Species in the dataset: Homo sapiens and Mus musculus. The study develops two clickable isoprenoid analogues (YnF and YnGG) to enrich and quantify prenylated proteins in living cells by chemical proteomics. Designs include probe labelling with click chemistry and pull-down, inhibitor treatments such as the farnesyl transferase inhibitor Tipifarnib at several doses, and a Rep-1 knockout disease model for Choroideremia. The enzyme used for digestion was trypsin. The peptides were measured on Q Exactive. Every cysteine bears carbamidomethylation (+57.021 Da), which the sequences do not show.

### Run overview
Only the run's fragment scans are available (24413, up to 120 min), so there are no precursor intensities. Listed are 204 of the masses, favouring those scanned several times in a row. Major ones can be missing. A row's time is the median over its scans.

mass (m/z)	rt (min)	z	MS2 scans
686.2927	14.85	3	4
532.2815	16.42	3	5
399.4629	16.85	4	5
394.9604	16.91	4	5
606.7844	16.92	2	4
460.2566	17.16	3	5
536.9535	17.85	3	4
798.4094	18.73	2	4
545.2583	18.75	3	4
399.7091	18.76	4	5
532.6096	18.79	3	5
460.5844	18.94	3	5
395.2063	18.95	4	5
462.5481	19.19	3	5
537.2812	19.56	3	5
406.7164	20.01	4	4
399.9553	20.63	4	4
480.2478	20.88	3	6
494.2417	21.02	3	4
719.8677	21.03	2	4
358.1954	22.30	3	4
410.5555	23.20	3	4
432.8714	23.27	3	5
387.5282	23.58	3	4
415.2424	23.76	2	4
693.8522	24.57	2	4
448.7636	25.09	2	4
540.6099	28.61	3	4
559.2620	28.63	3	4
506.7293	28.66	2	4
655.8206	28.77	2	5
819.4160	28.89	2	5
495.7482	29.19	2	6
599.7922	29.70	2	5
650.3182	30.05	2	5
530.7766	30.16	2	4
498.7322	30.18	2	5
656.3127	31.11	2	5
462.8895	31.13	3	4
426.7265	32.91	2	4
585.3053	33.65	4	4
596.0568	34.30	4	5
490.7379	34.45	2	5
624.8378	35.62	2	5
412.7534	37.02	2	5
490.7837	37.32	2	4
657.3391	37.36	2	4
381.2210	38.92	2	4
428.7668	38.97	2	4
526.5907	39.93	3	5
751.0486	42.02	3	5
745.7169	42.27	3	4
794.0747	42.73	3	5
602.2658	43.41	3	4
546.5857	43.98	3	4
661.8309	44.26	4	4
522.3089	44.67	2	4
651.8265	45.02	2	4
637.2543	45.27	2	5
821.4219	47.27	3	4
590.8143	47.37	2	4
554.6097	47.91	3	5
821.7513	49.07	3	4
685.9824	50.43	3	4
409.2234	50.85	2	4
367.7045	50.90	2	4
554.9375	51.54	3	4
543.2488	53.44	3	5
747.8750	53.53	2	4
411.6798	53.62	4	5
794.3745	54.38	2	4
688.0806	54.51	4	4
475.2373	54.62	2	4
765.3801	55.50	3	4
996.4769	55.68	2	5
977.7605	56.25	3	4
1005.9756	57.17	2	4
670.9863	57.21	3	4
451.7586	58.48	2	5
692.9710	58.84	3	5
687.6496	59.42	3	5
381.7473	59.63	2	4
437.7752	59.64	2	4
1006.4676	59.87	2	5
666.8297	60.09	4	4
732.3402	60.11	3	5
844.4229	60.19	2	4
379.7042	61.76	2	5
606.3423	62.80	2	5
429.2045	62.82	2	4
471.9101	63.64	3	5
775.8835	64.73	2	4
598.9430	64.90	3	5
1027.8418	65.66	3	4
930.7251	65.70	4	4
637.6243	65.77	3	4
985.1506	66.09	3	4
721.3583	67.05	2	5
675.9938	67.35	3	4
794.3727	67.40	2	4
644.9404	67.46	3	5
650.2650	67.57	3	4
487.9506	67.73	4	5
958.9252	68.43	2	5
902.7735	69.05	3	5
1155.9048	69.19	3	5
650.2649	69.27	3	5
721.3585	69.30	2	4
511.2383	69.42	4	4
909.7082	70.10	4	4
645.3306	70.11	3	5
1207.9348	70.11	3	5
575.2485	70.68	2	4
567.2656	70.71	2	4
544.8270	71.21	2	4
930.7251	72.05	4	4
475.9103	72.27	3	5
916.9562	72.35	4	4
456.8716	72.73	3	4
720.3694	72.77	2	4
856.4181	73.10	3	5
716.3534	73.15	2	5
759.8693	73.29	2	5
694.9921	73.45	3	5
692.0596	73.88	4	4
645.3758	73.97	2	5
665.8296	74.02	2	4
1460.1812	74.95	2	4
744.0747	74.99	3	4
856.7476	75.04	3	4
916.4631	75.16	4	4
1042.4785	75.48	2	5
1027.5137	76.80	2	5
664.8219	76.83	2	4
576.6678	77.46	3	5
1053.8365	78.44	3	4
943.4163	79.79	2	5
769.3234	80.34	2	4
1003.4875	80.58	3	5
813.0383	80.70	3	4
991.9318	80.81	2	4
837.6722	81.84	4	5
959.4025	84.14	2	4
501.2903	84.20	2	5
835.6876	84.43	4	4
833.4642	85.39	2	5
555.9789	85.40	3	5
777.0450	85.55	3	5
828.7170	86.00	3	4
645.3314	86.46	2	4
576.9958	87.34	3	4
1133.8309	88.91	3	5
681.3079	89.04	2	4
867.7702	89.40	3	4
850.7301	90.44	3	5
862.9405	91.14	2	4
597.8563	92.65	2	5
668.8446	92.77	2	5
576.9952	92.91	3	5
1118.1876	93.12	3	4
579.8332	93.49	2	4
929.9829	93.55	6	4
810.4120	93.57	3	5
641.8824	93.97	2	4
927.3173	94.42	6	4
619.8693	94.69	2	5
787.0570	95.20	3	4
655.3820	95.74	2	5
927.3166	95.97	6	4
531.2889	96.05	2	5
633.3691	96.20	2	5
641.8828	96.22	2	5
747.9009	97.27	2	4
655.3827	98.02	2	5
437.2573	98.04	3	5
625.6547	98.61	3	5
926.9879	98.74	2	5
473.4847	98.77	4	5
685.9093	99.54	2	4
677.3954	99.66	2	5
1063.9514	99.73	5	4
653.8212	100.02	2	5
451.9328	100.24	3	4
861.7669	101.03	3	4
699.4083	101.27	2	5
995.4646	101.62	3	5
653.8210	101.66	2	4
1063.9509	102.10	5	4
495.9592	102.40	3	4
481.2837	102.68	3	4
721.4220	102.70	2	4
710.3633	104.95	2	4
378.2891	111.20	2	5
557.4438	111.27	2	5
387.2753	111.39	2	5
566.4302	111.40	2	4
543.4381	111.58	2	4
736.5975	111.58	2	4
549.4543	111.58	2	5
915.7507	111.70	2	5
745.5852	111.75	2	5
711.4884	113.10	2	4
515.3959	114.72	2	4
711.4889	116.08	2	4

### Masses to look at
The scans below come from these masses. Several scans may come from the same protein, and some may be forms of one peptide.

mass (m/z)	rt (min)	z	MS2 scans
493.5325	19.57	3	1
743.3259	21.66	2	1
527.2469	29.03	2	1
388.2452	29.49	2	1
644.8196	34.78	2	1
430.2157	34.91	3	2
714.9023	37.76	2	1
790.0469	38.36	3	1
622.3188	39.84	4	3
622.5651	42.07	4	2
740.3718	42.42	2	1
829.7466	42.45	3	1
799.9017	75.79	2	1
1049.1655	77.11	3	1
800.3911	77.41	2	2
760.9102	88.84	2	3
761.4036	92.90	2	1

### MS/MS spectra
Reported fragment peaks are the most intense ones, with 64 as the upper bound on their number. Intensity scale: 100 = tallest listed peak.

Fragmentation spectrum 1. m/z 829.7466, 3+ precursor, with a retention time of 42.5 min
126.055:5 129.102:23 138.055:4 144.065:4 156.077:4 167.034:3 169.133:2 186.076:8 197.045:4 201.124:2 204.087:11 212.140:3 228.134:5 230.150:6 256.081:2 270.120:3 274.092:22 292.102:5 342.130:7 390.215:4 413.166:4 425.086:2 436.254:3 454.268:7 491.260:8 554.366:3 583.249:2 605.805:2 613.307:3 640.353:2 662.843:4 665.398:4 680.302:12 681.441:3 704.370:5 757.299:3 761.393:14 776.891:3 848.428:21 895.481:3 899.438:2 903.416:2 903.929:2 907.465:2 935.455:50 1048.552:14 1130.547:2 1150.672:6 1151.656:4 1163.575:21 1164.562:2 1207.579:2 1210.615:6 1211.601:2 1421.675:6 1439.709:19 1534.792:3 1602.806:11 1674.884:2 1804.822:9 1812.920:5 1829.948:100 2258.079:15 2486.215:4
Proposed peptides:
#1 KTPVKEPN(+0.98)SENVDISSGGGVTGWK, 85%
#2 KTPVKEPNSEN(+0.98)VDISSGGGVTGWK, 10%
The site of the modification is ambiguous.
Source protein: Ras-related protein Rab-10 (RAB10, P61026)
Marked peaks, assuming the first:
935.46	y10
129.10	y1-H2O
1163.58	y12
848.43	y9
1439.71	b13
2258.08	y22
1048.55	y11
761.39	y8
1804.82	y18
491.26	y4
454.27	PVKE internal
342.13	EPN(+0.98) internal
230.15	b2
1421.68	b13-H2O
704.37	y7
390.22	y3
662.84	b12++
665.40	b6-H2O
212.14	b2-H2O
1534.79	b14-H2O
895.48	b8
776.89	b14++
554.37	b5
613.31	b11++
201.12	IS internal
1207.58	b11-H2O

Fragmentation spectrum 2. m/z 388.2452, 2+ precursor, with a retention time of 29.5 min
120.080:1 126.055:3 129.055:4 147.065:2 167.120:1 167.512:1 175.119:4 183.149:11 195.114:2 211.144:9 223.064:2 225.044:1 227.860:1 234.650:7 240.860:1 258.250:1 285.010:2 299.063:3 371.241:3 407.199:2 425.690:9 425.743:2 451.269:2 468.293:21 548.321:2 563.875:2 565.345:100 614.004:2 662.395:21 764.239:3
Proposed peptides:
#1 LPVPPPR, 35%
#2 IPVPPPR, 35%
#3 LPPVPPR, 5%
Source protein: Hormonally up-regulated neu tumor-associated kinase (HUNK, P57058) (or a close relative), if the peptide is right
Marked peaks, assuming the first:
565.35	y5
662.40	y6
183.15	a2
211.14	b2
175.12	y1
195.11	PP internal
548.32	y5-NH3

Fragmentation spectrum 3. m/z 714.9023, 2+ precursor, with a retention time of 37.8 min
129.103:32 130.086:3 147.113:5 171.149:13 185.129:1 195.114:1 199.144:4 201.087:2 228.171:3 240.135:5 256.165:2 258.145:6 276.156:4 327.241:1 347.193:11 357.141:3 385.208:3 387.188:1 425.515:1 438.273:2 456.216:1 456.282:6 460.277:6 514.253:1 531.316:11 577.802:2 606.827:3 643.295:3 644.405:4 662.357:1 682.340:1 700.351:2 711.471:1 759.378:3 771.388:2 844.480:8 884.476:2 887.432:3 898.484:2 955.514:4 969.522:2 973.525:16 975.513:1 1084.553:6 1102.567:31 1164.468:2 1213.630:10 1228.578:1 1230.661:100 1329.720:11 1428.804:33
Proposed peptides:
#1 VVKEEEAIALAEK, 99%
Source protein: Ras-related protein Rab-27A (RAB27A, P51159)
Marked peaks:
1230.66	y11
1428.80	precursor
129.10	y1-H2O
1102.57	y10
973.53	y9
171.15	a2
1329.72	y12
347.19	y3
531.32	y5
1213.63	y11-NH3
844.48	y8
258.15	y2-H2O
460.28	y4
456.28	b4
1084.55	y10-H2O
147.11	y1
276.16	y2
644.41	y6
199.14	b2
955.51	y9-H2O
228.17	VK internal
606.83	y11-H2O++
385.21	EAIA internal
130.09	y1-NH3
969.52	b9
438.27	b4-H2O
201.09	EA internal
256.17	AIA internal
898.48	b8
327.24	b3
387.19	KEE internal
185.13	AI internal

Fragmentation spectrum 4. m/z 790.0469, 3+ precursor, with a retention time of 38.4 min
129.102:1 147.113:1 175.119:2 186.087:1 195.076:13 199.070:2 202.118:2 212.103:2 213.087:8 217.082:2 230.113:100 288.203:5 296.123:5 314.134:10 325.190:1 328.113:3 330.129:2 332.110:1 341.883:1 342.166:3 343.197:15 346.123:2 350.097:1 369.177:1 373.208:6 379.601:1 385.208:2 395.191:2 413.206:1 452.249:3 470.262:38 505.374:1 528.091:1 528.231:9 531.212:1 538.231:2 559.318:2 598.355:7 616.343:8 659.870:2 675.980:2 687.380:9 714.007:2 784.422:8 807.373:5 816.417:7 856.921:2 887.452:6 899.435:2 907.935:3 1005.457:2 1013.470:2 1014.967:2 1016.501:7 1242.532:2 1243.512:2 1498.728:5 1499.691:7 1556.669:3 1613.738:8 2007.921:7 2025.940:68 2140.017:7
Proposed peptides:
#1 TQIPDTVN(+0.98)GGNSGNLDGEKPPEK, 55%
#2 TQIPDTVNGGN(+0.98)SGNLDGEKPPEK, 20%
#3 TQIPDTVNGGNSGN(+0.98)LDGEKPPEK, 15%
The site of the modification is ambiguous.
Source protein: Ras-related protein Rab-27B (RAB27B, O00194)
Marked peaks, assuming the first:
230.11	b2
2025.94	y20
470.26	y4
343.20	b3
314.13	PDT internal
528.23	PDTVN(+0.98) internal
784.42	y7
1613.74	y16
213.09	b2-NH3
2007.92	y20-H2O
598.36	y5
373.21	y3
807.37	y16++
296.12	PDT-H2O internal
1498.73	y15
452.25	y4-H2O
899.44	y8
202.12	a2
199.07	DT-H2O internal
212.10	b2-H2O
217.08	DT internal
1013.47	y20++
675.98	y20+++
129.10	y1-H2O
413.21	PDTV internal
147.11	y1
325.19	b3-H2O

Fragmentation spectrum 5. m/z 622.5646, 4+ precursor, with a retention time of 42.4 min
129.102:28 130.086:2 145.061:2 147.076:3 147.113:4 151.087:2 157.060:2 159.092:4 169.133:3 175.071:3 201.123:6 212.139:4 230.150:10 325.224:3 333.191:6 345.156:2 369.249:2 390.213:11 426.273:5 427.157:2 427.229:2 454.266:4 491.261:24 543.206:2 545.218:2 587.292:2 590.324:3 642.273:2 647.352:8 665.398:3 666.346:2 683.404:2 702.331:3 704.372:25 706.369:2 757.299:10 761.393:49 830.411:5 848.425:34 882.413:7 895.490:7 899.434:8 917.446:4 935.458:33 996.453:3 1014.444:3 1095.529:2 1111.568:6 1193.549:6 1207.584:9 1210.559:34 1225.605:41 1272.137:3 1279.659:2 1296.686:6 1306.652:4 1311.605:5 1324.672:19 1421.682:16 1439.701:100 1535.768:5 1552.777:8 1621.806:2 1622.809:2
The same neutral mass as scan 1, in a different charge state and at about the same time. Shared peaks include that scan's b8, b13, y3, y4, y7, y8, y9 and y10.
Proposed peptides:
#1 KTPVKEPN(+0.98)SENVDISSGGGVTGWK, 95%
Source protein: Ras-related protein Rab-10 (RAB10, P61026)
Marked peaks:
1439.70	b13
761.39	y8
1225.61	b11
848.43	y9
935.46	y10
129.10	y1-H2O
704.37	y7
491.26	y4
1324.67	b12
1421.68	b13-H2O
390.21	y3
230.15	b2
1207.58	b11-H2O
647.35	y6
1552.78	b14
895.49	b8
333.19	y2
1296.69	a12
201.12	IS internal
1111.57	b10
830.41	y9-H2O
1535.77	b14-NH3
426.27	b4
212.14	b2-H2O
1306.65	b12-H2O
147.11	y1
917.45	y10-H2O
159.09	immonium W
454.27	PVKE internal
175.07	SS internal
147.08	SS-CO internal
665.40	b6-H2O
325.22	PVK internal
590.32	y5
1622.81	b15-H2O isotope
157.06	SS-H2O internal
642.27	PN(+0.98)SENV internal
666.35	PVKEPN(+0.98) internal
543.21	PN(+0.98)SEN internal
345.16	TGW internal
1621.81	b15-H2O
683.40	b6
145.06	SG internal
130.09	y1-NH3

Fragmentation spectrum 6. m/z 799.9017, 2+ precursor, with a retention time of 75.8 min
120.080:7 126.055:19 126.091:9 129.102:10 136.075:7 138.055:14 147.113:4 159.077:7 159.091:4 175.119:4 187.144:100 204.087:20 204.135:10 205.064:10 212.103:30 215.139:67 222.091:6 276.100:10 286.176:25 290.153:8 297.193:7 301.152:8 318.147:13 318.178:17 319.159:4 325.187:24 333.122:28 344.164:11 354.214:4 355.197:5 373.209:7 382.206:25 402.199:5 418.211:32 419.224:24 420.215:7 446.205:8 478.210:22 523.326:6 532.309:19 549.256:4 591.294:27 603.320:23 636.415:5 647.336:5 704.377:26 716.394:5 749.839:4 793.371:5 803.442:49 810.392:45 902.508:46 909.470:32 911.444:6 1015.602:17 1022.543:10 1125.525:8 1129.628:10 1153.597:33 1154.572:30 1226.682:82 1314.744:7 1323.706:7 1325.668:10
Proposed peptides:
#1 GAM(+15.99)GIMLVYDITNGK, 99%
Source protein: Ras-related protein Rab-10 (RAB10, P61026)
Marked peaks:
810.39	y7
1153.60	y10
909.47	y8
418.21	a5
212.10	b3-CH4SO
333.12	b4
382.21	b5-CH4SO
419.22	y4
532.31	y5
318.18	y3
318.15	M(+15.99)GI internal
276.10	b3
1022.54	y9
129.10	y1-H2O
204.14	y2
446.21	b5
301.15	y3-NH3
1323.71	y12
136.08	immonium Y
793.37	y7-NH3
402.20	y4-NH3
647.34	y6
147.11	y1
Another precursor seems to contribute: TLASPNIVVILCGNK, charge 2, m/z 799.95; its peaks: b2 215.14, b3 286.18, b4 373.21, y4 478.21, y5 591.29, y6 704.38, y7 803.44, y8 902.51, y9 1015.60

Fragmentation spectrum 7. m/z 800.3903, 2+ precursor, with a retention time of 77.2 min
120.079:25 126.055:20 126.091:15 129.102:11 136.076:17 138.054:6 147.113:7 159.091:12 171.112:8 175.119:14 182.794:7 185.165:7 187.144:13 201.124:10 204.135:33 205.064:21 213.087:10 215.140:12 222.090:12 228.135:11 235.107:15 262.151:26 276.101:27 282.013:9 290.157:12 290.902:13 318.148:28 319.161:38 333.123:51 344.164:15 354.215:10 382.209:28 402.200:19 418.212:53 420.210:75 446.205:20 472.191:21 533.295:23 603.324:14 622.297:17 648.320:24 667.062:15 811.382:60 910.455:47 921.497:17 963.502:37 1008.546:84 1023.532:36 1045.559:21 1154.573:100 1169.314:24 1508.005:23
Against scan 6, this peptide measures about 0.98 Da heavier. Shared peaks include scan 6's b3, b4, b5, y1 and y2. Moved by the same mass: that scan's y3 to 319.16, y4 to 420.21, y5 to 533.30, y6 to 648.32, y7 to 811.38.
Proposed peptides:
#1 GAM(+15.99)GIMLVYDITN(+0.98)GK, 98%
Source protein: Ras-related protein Rab-10 (RAB10, P61026)
Marked peaks:
1154.57	y10
420.21	y4
811.38	y7
418.21	a5
333.12	b4
910.46	y8
319.16	y3
1023.53	y9
204.14	y2
382.21	b5-CH4SO
318.15	M(+15.99)GI internal
276.10	b3
648.32	y6
533.30	y5
205.06	M(+15.99)G internal
446.21	b5
402.20	y4-H2O
136.08	immonium Y
187.14	IT-CO internal
215.14	IT internal
129.10	y1-H2O
171.11	GI internal
147.11	y1

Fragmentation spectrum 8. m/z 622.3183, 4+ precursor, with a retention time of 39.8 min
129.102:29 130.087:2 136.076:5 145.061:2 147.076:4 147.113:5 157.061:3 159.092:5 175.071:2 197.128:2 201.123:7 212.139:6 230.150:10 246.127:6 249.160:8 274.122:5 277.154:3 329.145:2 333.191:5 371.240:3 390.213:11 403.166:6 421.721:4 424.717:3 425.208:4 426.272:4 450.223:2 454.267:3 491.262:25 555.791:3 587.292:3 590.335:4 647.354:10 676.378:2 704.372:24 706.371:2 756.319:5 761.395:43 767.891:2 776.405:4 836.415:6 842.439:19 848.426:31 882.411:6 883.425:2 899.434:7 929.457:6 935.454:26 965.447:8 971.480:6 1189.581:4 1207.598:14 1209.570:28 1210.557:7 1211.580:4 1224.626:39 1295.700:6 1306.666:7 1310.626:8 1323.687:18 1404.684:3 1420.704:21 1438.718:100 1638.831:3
Against scan 1, this peptide measures about 0.97 Da lighter. Recurring here: that scan's b2, y3, y4, y7, y8, y9 and y10. Shifted by that mass, divided by the ion's charge: that scan's b13 to 1438.72, b14++ to 776.41.
Proposed peptides:
#1 KTPVKEPNSENVDISSGGGVTGWK, 99%
Source protein: Ras-related protein Rab-10 (RAB10, P61026)
Marked peaks:
1438.72	b13
761.40	y8
1224.63	b11
848.43	y9
129.10	y1-H2O
935.45	y10
491.26	y4
704.37	y7
1420.70	b13-H2O
1323.69	b12
1207.60	b11-NH3
390.21	y3
230.15	b2
647.35	y6
1306.67	b12-NH3
201.12	IS internal
1295.70	a12
212.14	b2-H2O
159.09	immonium W
147.11	y1
333.19	y2
426.27	b4
776.41	b14++
590.34	y5
147.08	SS-CO internal
1638.83	b15
157.06	SS-H2O internal
424.72	y9++
555.79	b10++
454.27	PVKE internal
145.06	SG internal
175.07	SS internal
197.13	PV internal
329.15	NVD internal
130.09	y1-NH3
767.89	b14-NH3++
883.43	b17-NH3++

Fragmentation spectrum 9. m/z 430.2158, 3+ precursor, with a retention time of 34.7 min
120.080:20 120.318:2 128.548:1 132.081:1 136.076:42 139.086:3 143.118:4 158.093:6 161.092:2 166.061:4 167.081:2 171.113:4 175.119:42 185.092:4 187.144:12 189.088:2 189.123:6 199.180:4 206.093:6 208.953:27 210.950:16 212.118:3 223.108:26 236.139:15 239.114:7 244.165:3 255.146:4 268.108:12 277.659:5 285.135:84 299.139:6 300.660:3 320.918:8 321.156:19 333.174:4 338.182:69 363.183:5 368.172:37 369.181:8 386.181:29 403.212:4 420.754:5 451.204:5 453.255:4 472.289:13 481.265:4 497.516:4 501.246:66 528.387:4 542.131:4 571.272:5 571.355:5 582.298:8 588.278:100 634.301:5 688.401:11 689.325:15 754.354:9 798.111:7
Proposed peptides:
#1 FHTITTSYYR, 99%
Source protein: Ras-related protein Rab-10 (RAB10, P61026)
Marked peaks:
588.28	y4
285.14	b2
338.18	y2
501.25	y3
175.12	y1
136.08	immonium Y
368.17	b3-H2O
386.18	b3
120.08	immonium F
321.16	y2-NH3
689.33	y5
582.30	b5-H2O
239.11	HT internal
158.09	y1-NH3
300.66	b5++
161.09	TS-CO internal
189.09	TS internal

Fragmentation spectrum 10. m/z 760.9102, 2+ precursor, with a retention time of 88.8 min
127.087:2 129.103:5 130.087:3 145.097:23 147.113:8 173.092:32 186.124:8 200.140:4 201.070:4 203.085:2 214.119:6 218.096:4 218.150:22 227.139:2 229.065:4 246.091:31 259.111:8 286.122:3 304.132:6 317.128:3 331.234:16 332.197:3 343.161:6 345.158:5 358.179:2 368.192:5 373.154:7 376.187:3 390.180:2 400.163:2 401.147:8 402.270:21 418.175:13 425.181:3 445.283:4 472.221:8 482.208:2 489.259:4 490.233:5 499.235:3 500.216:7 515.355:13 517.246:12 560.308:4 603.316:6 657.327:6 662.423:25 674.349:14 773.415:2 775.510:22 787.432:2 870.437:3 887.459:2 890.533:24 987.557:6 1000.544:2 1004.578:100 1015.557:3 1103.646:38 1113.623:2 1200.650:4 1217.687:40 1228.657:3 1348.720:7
Proposed peptides:
#1 TAMNVNDLFLAIAK, 99%
Source protein: Ras-related protein Rab-5B (RAB5B, P61020)
Marked peaks:
1004.58	y9
1217.69	y11
1103.65	y10
173.09	b2
246.09	MN internal
662.42	y6
890.53	y8
145.10	a2
218.15	y2
775.51	y7
402.27	y4
331.23	y3
418.18	b4
515.36	y5
517.25	b5
186.12	NV-CO internal
147.11	y1
401.15	b4-NH3
500.22	b5-NH3
1348.72	y12
304.13	b3
343.16	NDL internal
214.12	NV internal
987.56	y9-NH3
129.10	y1-H2O
490.23	NDLF internal
345.16	MNV internal
200.14	y2-H2O
218.10	MN-CO internal
445.28	LFLA internal
130.09	y1-NH3
376.19	DLF internal
332.20	FLA internal
317.13	AMN internal
499.24	b5-H2O
286.12	b3-H2O
390.18	a4
400.16	b4-H2O
203.09	AM internal

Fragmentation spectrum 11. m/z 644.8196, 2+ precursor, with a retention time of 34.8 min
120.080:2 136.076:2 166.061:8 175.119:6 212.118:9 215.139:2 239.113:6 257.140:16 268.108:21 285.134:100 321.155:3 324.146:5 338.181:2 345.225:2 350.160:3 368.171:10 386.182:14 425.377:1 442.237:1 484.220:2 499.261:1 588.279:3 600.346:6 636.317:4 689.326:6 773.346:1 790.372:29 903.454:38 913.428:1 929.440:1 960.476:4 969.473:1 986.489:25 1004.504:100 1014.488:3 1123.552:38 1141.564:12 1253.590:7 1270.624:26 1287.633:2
Same neutral mass as scan 9, in a different charge state and at about the same time. The peaks in common include scan 9's b2, b3, y1, y2, y4 and y5.
Proposed peptides:
#1 FHTITTSYYR, 99%
Source protein: Ras-related protein Rab-10 (RAB10, P61026)
Marked peaks:
285.13	b2
1004.50	y8
1123.55	y9-H2O
903.45	y7
790.37	y6
986.49	y8-H2O
257.14	a2
386.18	b3
1141.56	y9
368.17	b3-H2O
175.12	y1
689.33	y5
239.11	HT internal
321.16	y2-NH3
588.28	y4
136.08	immonium Y
120.08	immonium F
215.14	TI internal
484.22	y3-NH3
338.18	y2
499.26	b4
773.35	y6-NH3

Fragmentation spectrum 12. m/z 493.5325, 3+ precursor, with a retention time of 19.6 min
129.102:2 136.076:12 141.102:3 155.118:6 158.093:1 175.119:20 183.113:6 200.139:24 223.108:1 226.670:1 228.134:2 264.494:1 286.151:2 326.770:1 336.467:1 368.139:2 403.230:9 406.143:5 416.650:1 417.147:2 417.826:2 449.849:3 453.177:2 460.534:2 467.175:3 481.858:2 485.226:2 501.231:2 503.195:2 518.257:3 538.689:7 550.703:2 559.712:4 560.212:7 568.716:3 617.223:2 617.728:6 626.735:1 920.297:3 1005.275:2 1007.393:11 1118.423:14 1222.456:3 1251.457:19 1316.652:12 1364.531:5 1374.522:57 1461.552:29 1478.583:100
Proposed peptides:
#1 NIDEHANEDVER with a calcium ion in place of two protons (+37.947 Da); the site is not settled, 90%
Source protein: Ras-related protein Rab-10 (RAB10, P61026)
Marked peaks:
1478.58	precursor
200.14	a2
175.12	y1
1251.46	y10
1118.42	y9-H2O
403.23	y3
560.21	y9-NH3++
538.69	b9++
1364.53	y11
559.71	y9-H2O++
568.72	y9++
518.26	y4
286.15	y2-H2O
228.13	b2
617.22	y10-H2O++
417.83	y10+++
501.23	y4-NH3
485.23	y8++
416.65	b7++
158.09	y1-NH3

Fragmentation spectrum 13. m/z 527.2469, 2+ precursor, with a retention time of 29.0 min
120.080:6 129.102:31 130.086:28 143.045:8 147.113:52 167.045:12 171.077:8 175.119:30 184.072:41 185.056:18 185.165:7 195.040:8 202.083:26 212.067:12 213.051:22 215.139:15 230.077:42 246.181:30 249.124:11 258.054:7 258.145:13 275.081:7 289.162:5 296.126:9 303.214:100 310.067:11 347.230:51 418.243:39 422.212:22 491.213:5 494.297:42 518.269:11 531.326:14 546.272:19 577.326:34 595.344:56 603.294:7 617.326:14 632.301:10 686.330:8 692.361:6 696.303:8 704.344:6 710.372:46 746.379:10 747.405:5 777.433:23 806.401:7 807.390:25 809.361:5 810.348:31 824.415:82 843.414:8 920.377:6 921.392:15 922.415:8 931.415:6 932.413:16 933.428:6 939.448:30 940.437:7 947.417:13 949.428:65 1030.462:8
Proposed peptides:
#1 NDNDTFTVK, 99%
Source protein: Filamin-A (FLNA, P21333) (or a close relative)
Marked peaks:
824.42	y7
595.34	y5
147.11	y1
347.23	y3
710.37	y6
494.30	y4
230.08	b2
129.10	y1-H2O
939.45	y8
246.18	y2
130.09	y1-NH3
202.08	a2
807.39	y7-NH3
213.05	b2-NH3
212.07	b2-H2O
249.12	TF internal
922.42	y8-NH3
806.40	y7-H2O
692.36	y6-H2O
120.08	immonium F

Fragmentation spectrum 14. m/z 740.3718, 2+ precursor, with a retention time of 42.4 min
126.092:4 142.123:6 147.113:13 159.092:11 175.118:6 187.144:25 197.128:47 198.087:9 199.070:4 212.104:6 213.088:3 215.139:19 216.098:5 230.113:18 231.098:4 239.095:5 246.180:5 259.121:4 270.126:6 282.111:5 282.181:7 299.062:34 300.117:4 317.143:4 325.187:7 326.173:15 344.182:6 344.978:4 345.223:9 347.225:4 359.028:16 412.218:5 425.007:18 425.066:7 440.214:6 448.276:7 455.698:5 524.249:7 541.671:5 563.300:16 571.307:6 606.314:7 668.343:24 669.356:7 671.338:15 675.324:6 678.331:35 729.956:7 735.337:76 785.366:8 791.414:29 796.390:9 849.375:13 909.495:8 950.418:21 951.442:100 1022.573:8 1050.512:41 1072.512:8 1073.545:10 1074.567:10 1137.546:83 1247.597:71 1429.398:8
Proposed peptides:
#1 LTQSVCLDDTTVK, 99%
Source protein: Ras-related protein Rab-5B (RAB5B, P61020)
Marked peaks:
951.44	y8
1137.55	y10
1247.60	y11-H2O
197.13	b2-H2O
1050.51	y9
678.33	y6
791.41	y7
187.14	a2
215.14	b2
230.11	TQ internal
563.30	y5
326.17	b3-NH3
147.11	y1
198.09	QS-H2O internal
448.28	y4
325.19	b3-H2O
212.10	TQ-H2O internal
675.32	y12-NH3++
216.10	QS internal
246.18	y2
412.22	b4-H2O
317.14	TQS internal
347.23	y3

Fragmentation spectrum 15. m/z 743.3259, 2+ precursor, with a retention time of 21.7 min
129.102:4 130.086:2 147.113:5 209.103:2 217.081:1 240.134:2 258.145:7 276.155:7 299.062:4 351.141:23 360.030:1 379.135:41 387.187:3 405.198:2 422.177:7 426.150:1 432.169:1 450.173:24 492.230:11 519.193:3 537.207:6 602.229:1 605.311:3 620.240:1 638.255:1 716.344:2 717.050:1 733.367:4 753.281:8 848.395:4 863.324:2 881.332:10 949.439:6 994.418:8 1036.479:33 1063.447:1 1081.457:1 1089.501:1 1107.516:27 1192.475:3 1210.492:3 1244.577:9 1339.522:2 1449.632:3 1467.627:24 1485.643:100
Proposed peptides:
#1 SN(-17.03)GHASTDQLSEEK, 70%
Source protein: Ras-related protein Rab-27A (RAB27A, P51159), if the peptide is right
Marked peaks:
1485.64	precursor
379.14	b4
1036.48	y9
1107.52	y10
450.17	b5
351.14	a4
492.23	y4
881.33	b9
1244.58	y11
753.28	b8
994.42	b10
276.16	y2
258.15	y2-H2O
422.18	a5
949.44	y8
537.21	b6
147.11	y1
733.37	y6
129.10	y1-H2O
848.40	y7
387.19	y3-H2O
1210.49	b12
605.31	y5
519.19	b6-H2O
1192.48	b12-H2O
405.20	y3
130.09	y1-NH3
716.34	y6-NH3
863.32	b9-H2O
1339.52	b13
209.10	HA internal
432.17	b5-H2O
1063.45	b11-H2O
1081.46	b11
1089.50	y10-H2O
638.26	b7
620.24	b7-H2O
217.08	TD internal

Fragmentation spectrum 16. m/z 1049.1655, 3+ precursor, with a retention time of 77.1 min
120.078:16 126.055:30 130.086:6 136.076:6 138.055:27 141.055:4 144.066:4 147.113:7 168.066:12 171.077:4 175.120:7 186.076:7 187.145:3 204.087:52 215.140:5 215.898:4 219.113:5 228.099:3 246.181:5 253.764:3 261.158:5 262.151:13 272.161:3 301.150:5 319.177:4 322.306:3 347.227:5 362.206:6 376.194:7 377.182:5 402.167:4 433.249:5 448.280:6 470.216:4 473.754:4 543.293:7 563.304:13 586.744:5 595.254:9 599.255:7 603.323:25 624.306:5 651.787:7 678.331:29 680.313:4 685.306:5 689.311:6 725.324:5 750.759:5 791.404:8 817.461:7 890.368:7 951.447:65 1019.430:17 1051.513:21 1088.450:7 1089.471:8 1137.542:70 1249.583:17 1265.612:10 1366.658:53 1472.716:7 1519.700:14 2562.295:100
Compared with scan 14, this peptide measures about 1665.75 Da heavier. Shared peaks include that scan's y2, y3, y4, y5, y6, y7, y8 and y10.
Proposed peptides:
#1 GQFHEYQESTIGAAFLTQSVCLDDTTVK, 99%
Source protein: Ras-related protein Rab-5B (RAB5B, P61020)
Marked peaks:
1137.54	y10
951.45	y8
1366.66	y12
678.33	y6
1019.43	b8
120.08	immonium F
1519.70	b14
563.30	y5
1265.61	y11
595.25	b10-H2O++
791.40	y7
599.26	b5
147.11	y1
651.79	b11-H2O++
890.37	b7
1088.45	b9-H2O
689.31	b12++
130.09	y1-NH3
362.21	FLT internal
448.28	y4
136.08	immonium Y
624.31	y11-H2O++
246.18	y2
215.14	TI internal
347.23	y3
261.16	FL internal
219.11	AF internal
680.31	b12-H2O++
470.22	b4
187.15	TI-CO internal
272.16	TIG internal

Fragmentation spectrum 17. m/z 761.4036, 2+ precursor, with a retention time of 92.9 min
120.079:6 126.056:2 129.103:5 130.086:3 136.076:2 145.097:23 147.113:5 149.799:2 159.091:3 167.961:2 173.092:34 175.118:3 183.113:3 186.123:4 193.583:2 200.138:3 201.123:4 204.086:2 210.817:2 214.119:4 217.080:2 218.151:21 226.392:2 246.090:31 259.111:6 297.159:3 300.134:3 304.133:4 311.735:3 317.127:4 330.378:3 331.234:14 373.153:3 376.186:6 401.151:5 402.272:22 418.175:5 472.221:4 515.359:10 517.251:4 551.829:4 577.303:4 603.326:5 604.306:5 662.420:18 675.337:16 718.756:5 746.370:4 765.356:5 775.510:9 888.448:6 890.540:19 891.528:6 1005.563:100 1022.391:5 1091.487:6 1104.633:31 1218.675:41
Compared with scan 10, the neutral mass is about 0.99 Da heavier. Recurring here: scan 10's y1, y2, y3, y4, y5, y6, y7 and y8. Shifted by that mass: that scan's y9 to 1005.56, y10 to 1104.63, y11 to 1218.68.
Proposed peptides:
#1 TAMNVN(+0.98)DLFLAIAK, 98%
Source protein: Ras-related protein Rab-5B (RAB5B, P61020)
Marked peaks:
1005.56	y9
1218.68	y11
173.09	b2
1104.63	y10
246.09	MN internal
145.10	a2
402.27	y4
218.15	y2
890.54	y8
662.42	y6
331.23	y3
515.36	y5
775.51	y7
376.19	DLF internal
120.08	immonium F
129.10	y1-H2O
418.18	b4
147.11	y1
401.15	b4-NH3
304.13	b3
214.12	NV internal
201.12	y2-NH3
186.12	NV-CO internal
317.13	AMN internal
200.14	y2-H2O
130.09	y1-NH3

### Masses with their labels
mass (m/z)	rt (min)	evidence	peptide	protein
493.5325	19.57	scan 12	NIDEHANEDVER and a calcium ion in place of two protons (+37.947 Da), position not fixed by the fragments	RAB10
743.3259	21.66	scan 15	SN(-17.03)GHASTDQLSEEK (uncertain)	RAB27A, if the peptide is right
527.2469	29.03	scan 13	NDNDTFTVK	FLNA (or a close relative)
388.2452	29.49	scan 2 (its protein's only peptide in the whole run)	LPVPPPR (only a guess)	HUNK (or a close relative), if the peptide is right (rests on one peptide)
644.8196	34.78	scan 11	FHTITTSYYR	RAB10
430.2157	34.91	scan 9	FHTITTSYYR	RAB10
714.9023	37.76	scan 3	VVKEEEAIALAEK	RAB27A
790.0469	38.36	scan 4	TQIPDTVN(+0.98)GGNSGNLDGEKPPEK (site uncertain)	RAB27B
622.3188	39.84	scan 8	KTPVKEPNSENVDISSGGGVTGWK	RAB10
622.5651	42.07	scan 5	KTPVKEPN(+0.98)SENVDISSGGGVTGWK	RAB10
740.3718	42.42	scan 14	LTQSVCLDDTTVK	RAB5B
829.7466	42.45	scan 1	KTPVKEPN(+0.98)SENVDISSGGGVTGWK (site uncertain)	RAB10
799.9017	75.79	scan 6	GAM(+15.99)GIMLVYDITNGK	RAB10
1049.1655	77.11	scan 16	GQFHEYQESTIGAAFLTQSVCLDDTTVK	RAB5B
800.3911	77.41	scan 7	GAM(+15.99)GIMLVYDITN(+0.98)GK	RAB10
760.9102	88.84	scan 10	TAMNVNDLFLAIAK	RAB5B
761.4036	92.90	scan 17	TAMNVN(+0.98)DLFLAIAK	RAB5B

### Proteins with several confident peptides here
- Scans 1, 5, 6, 7, 8, 9, 11 and 12: 4 peptides of Ras-related protein Rab-10 (RAB10, P61026). These scans cover residues 71-95, 106-117 and 173-196 of its 200 residues.
- Scans 10, 14, 16 and 17: 3 peptides of Ras-related protein Rab-5B (RAB5B, P61020). These scans cover residues 43-70 and 166-179 of its 215 residues.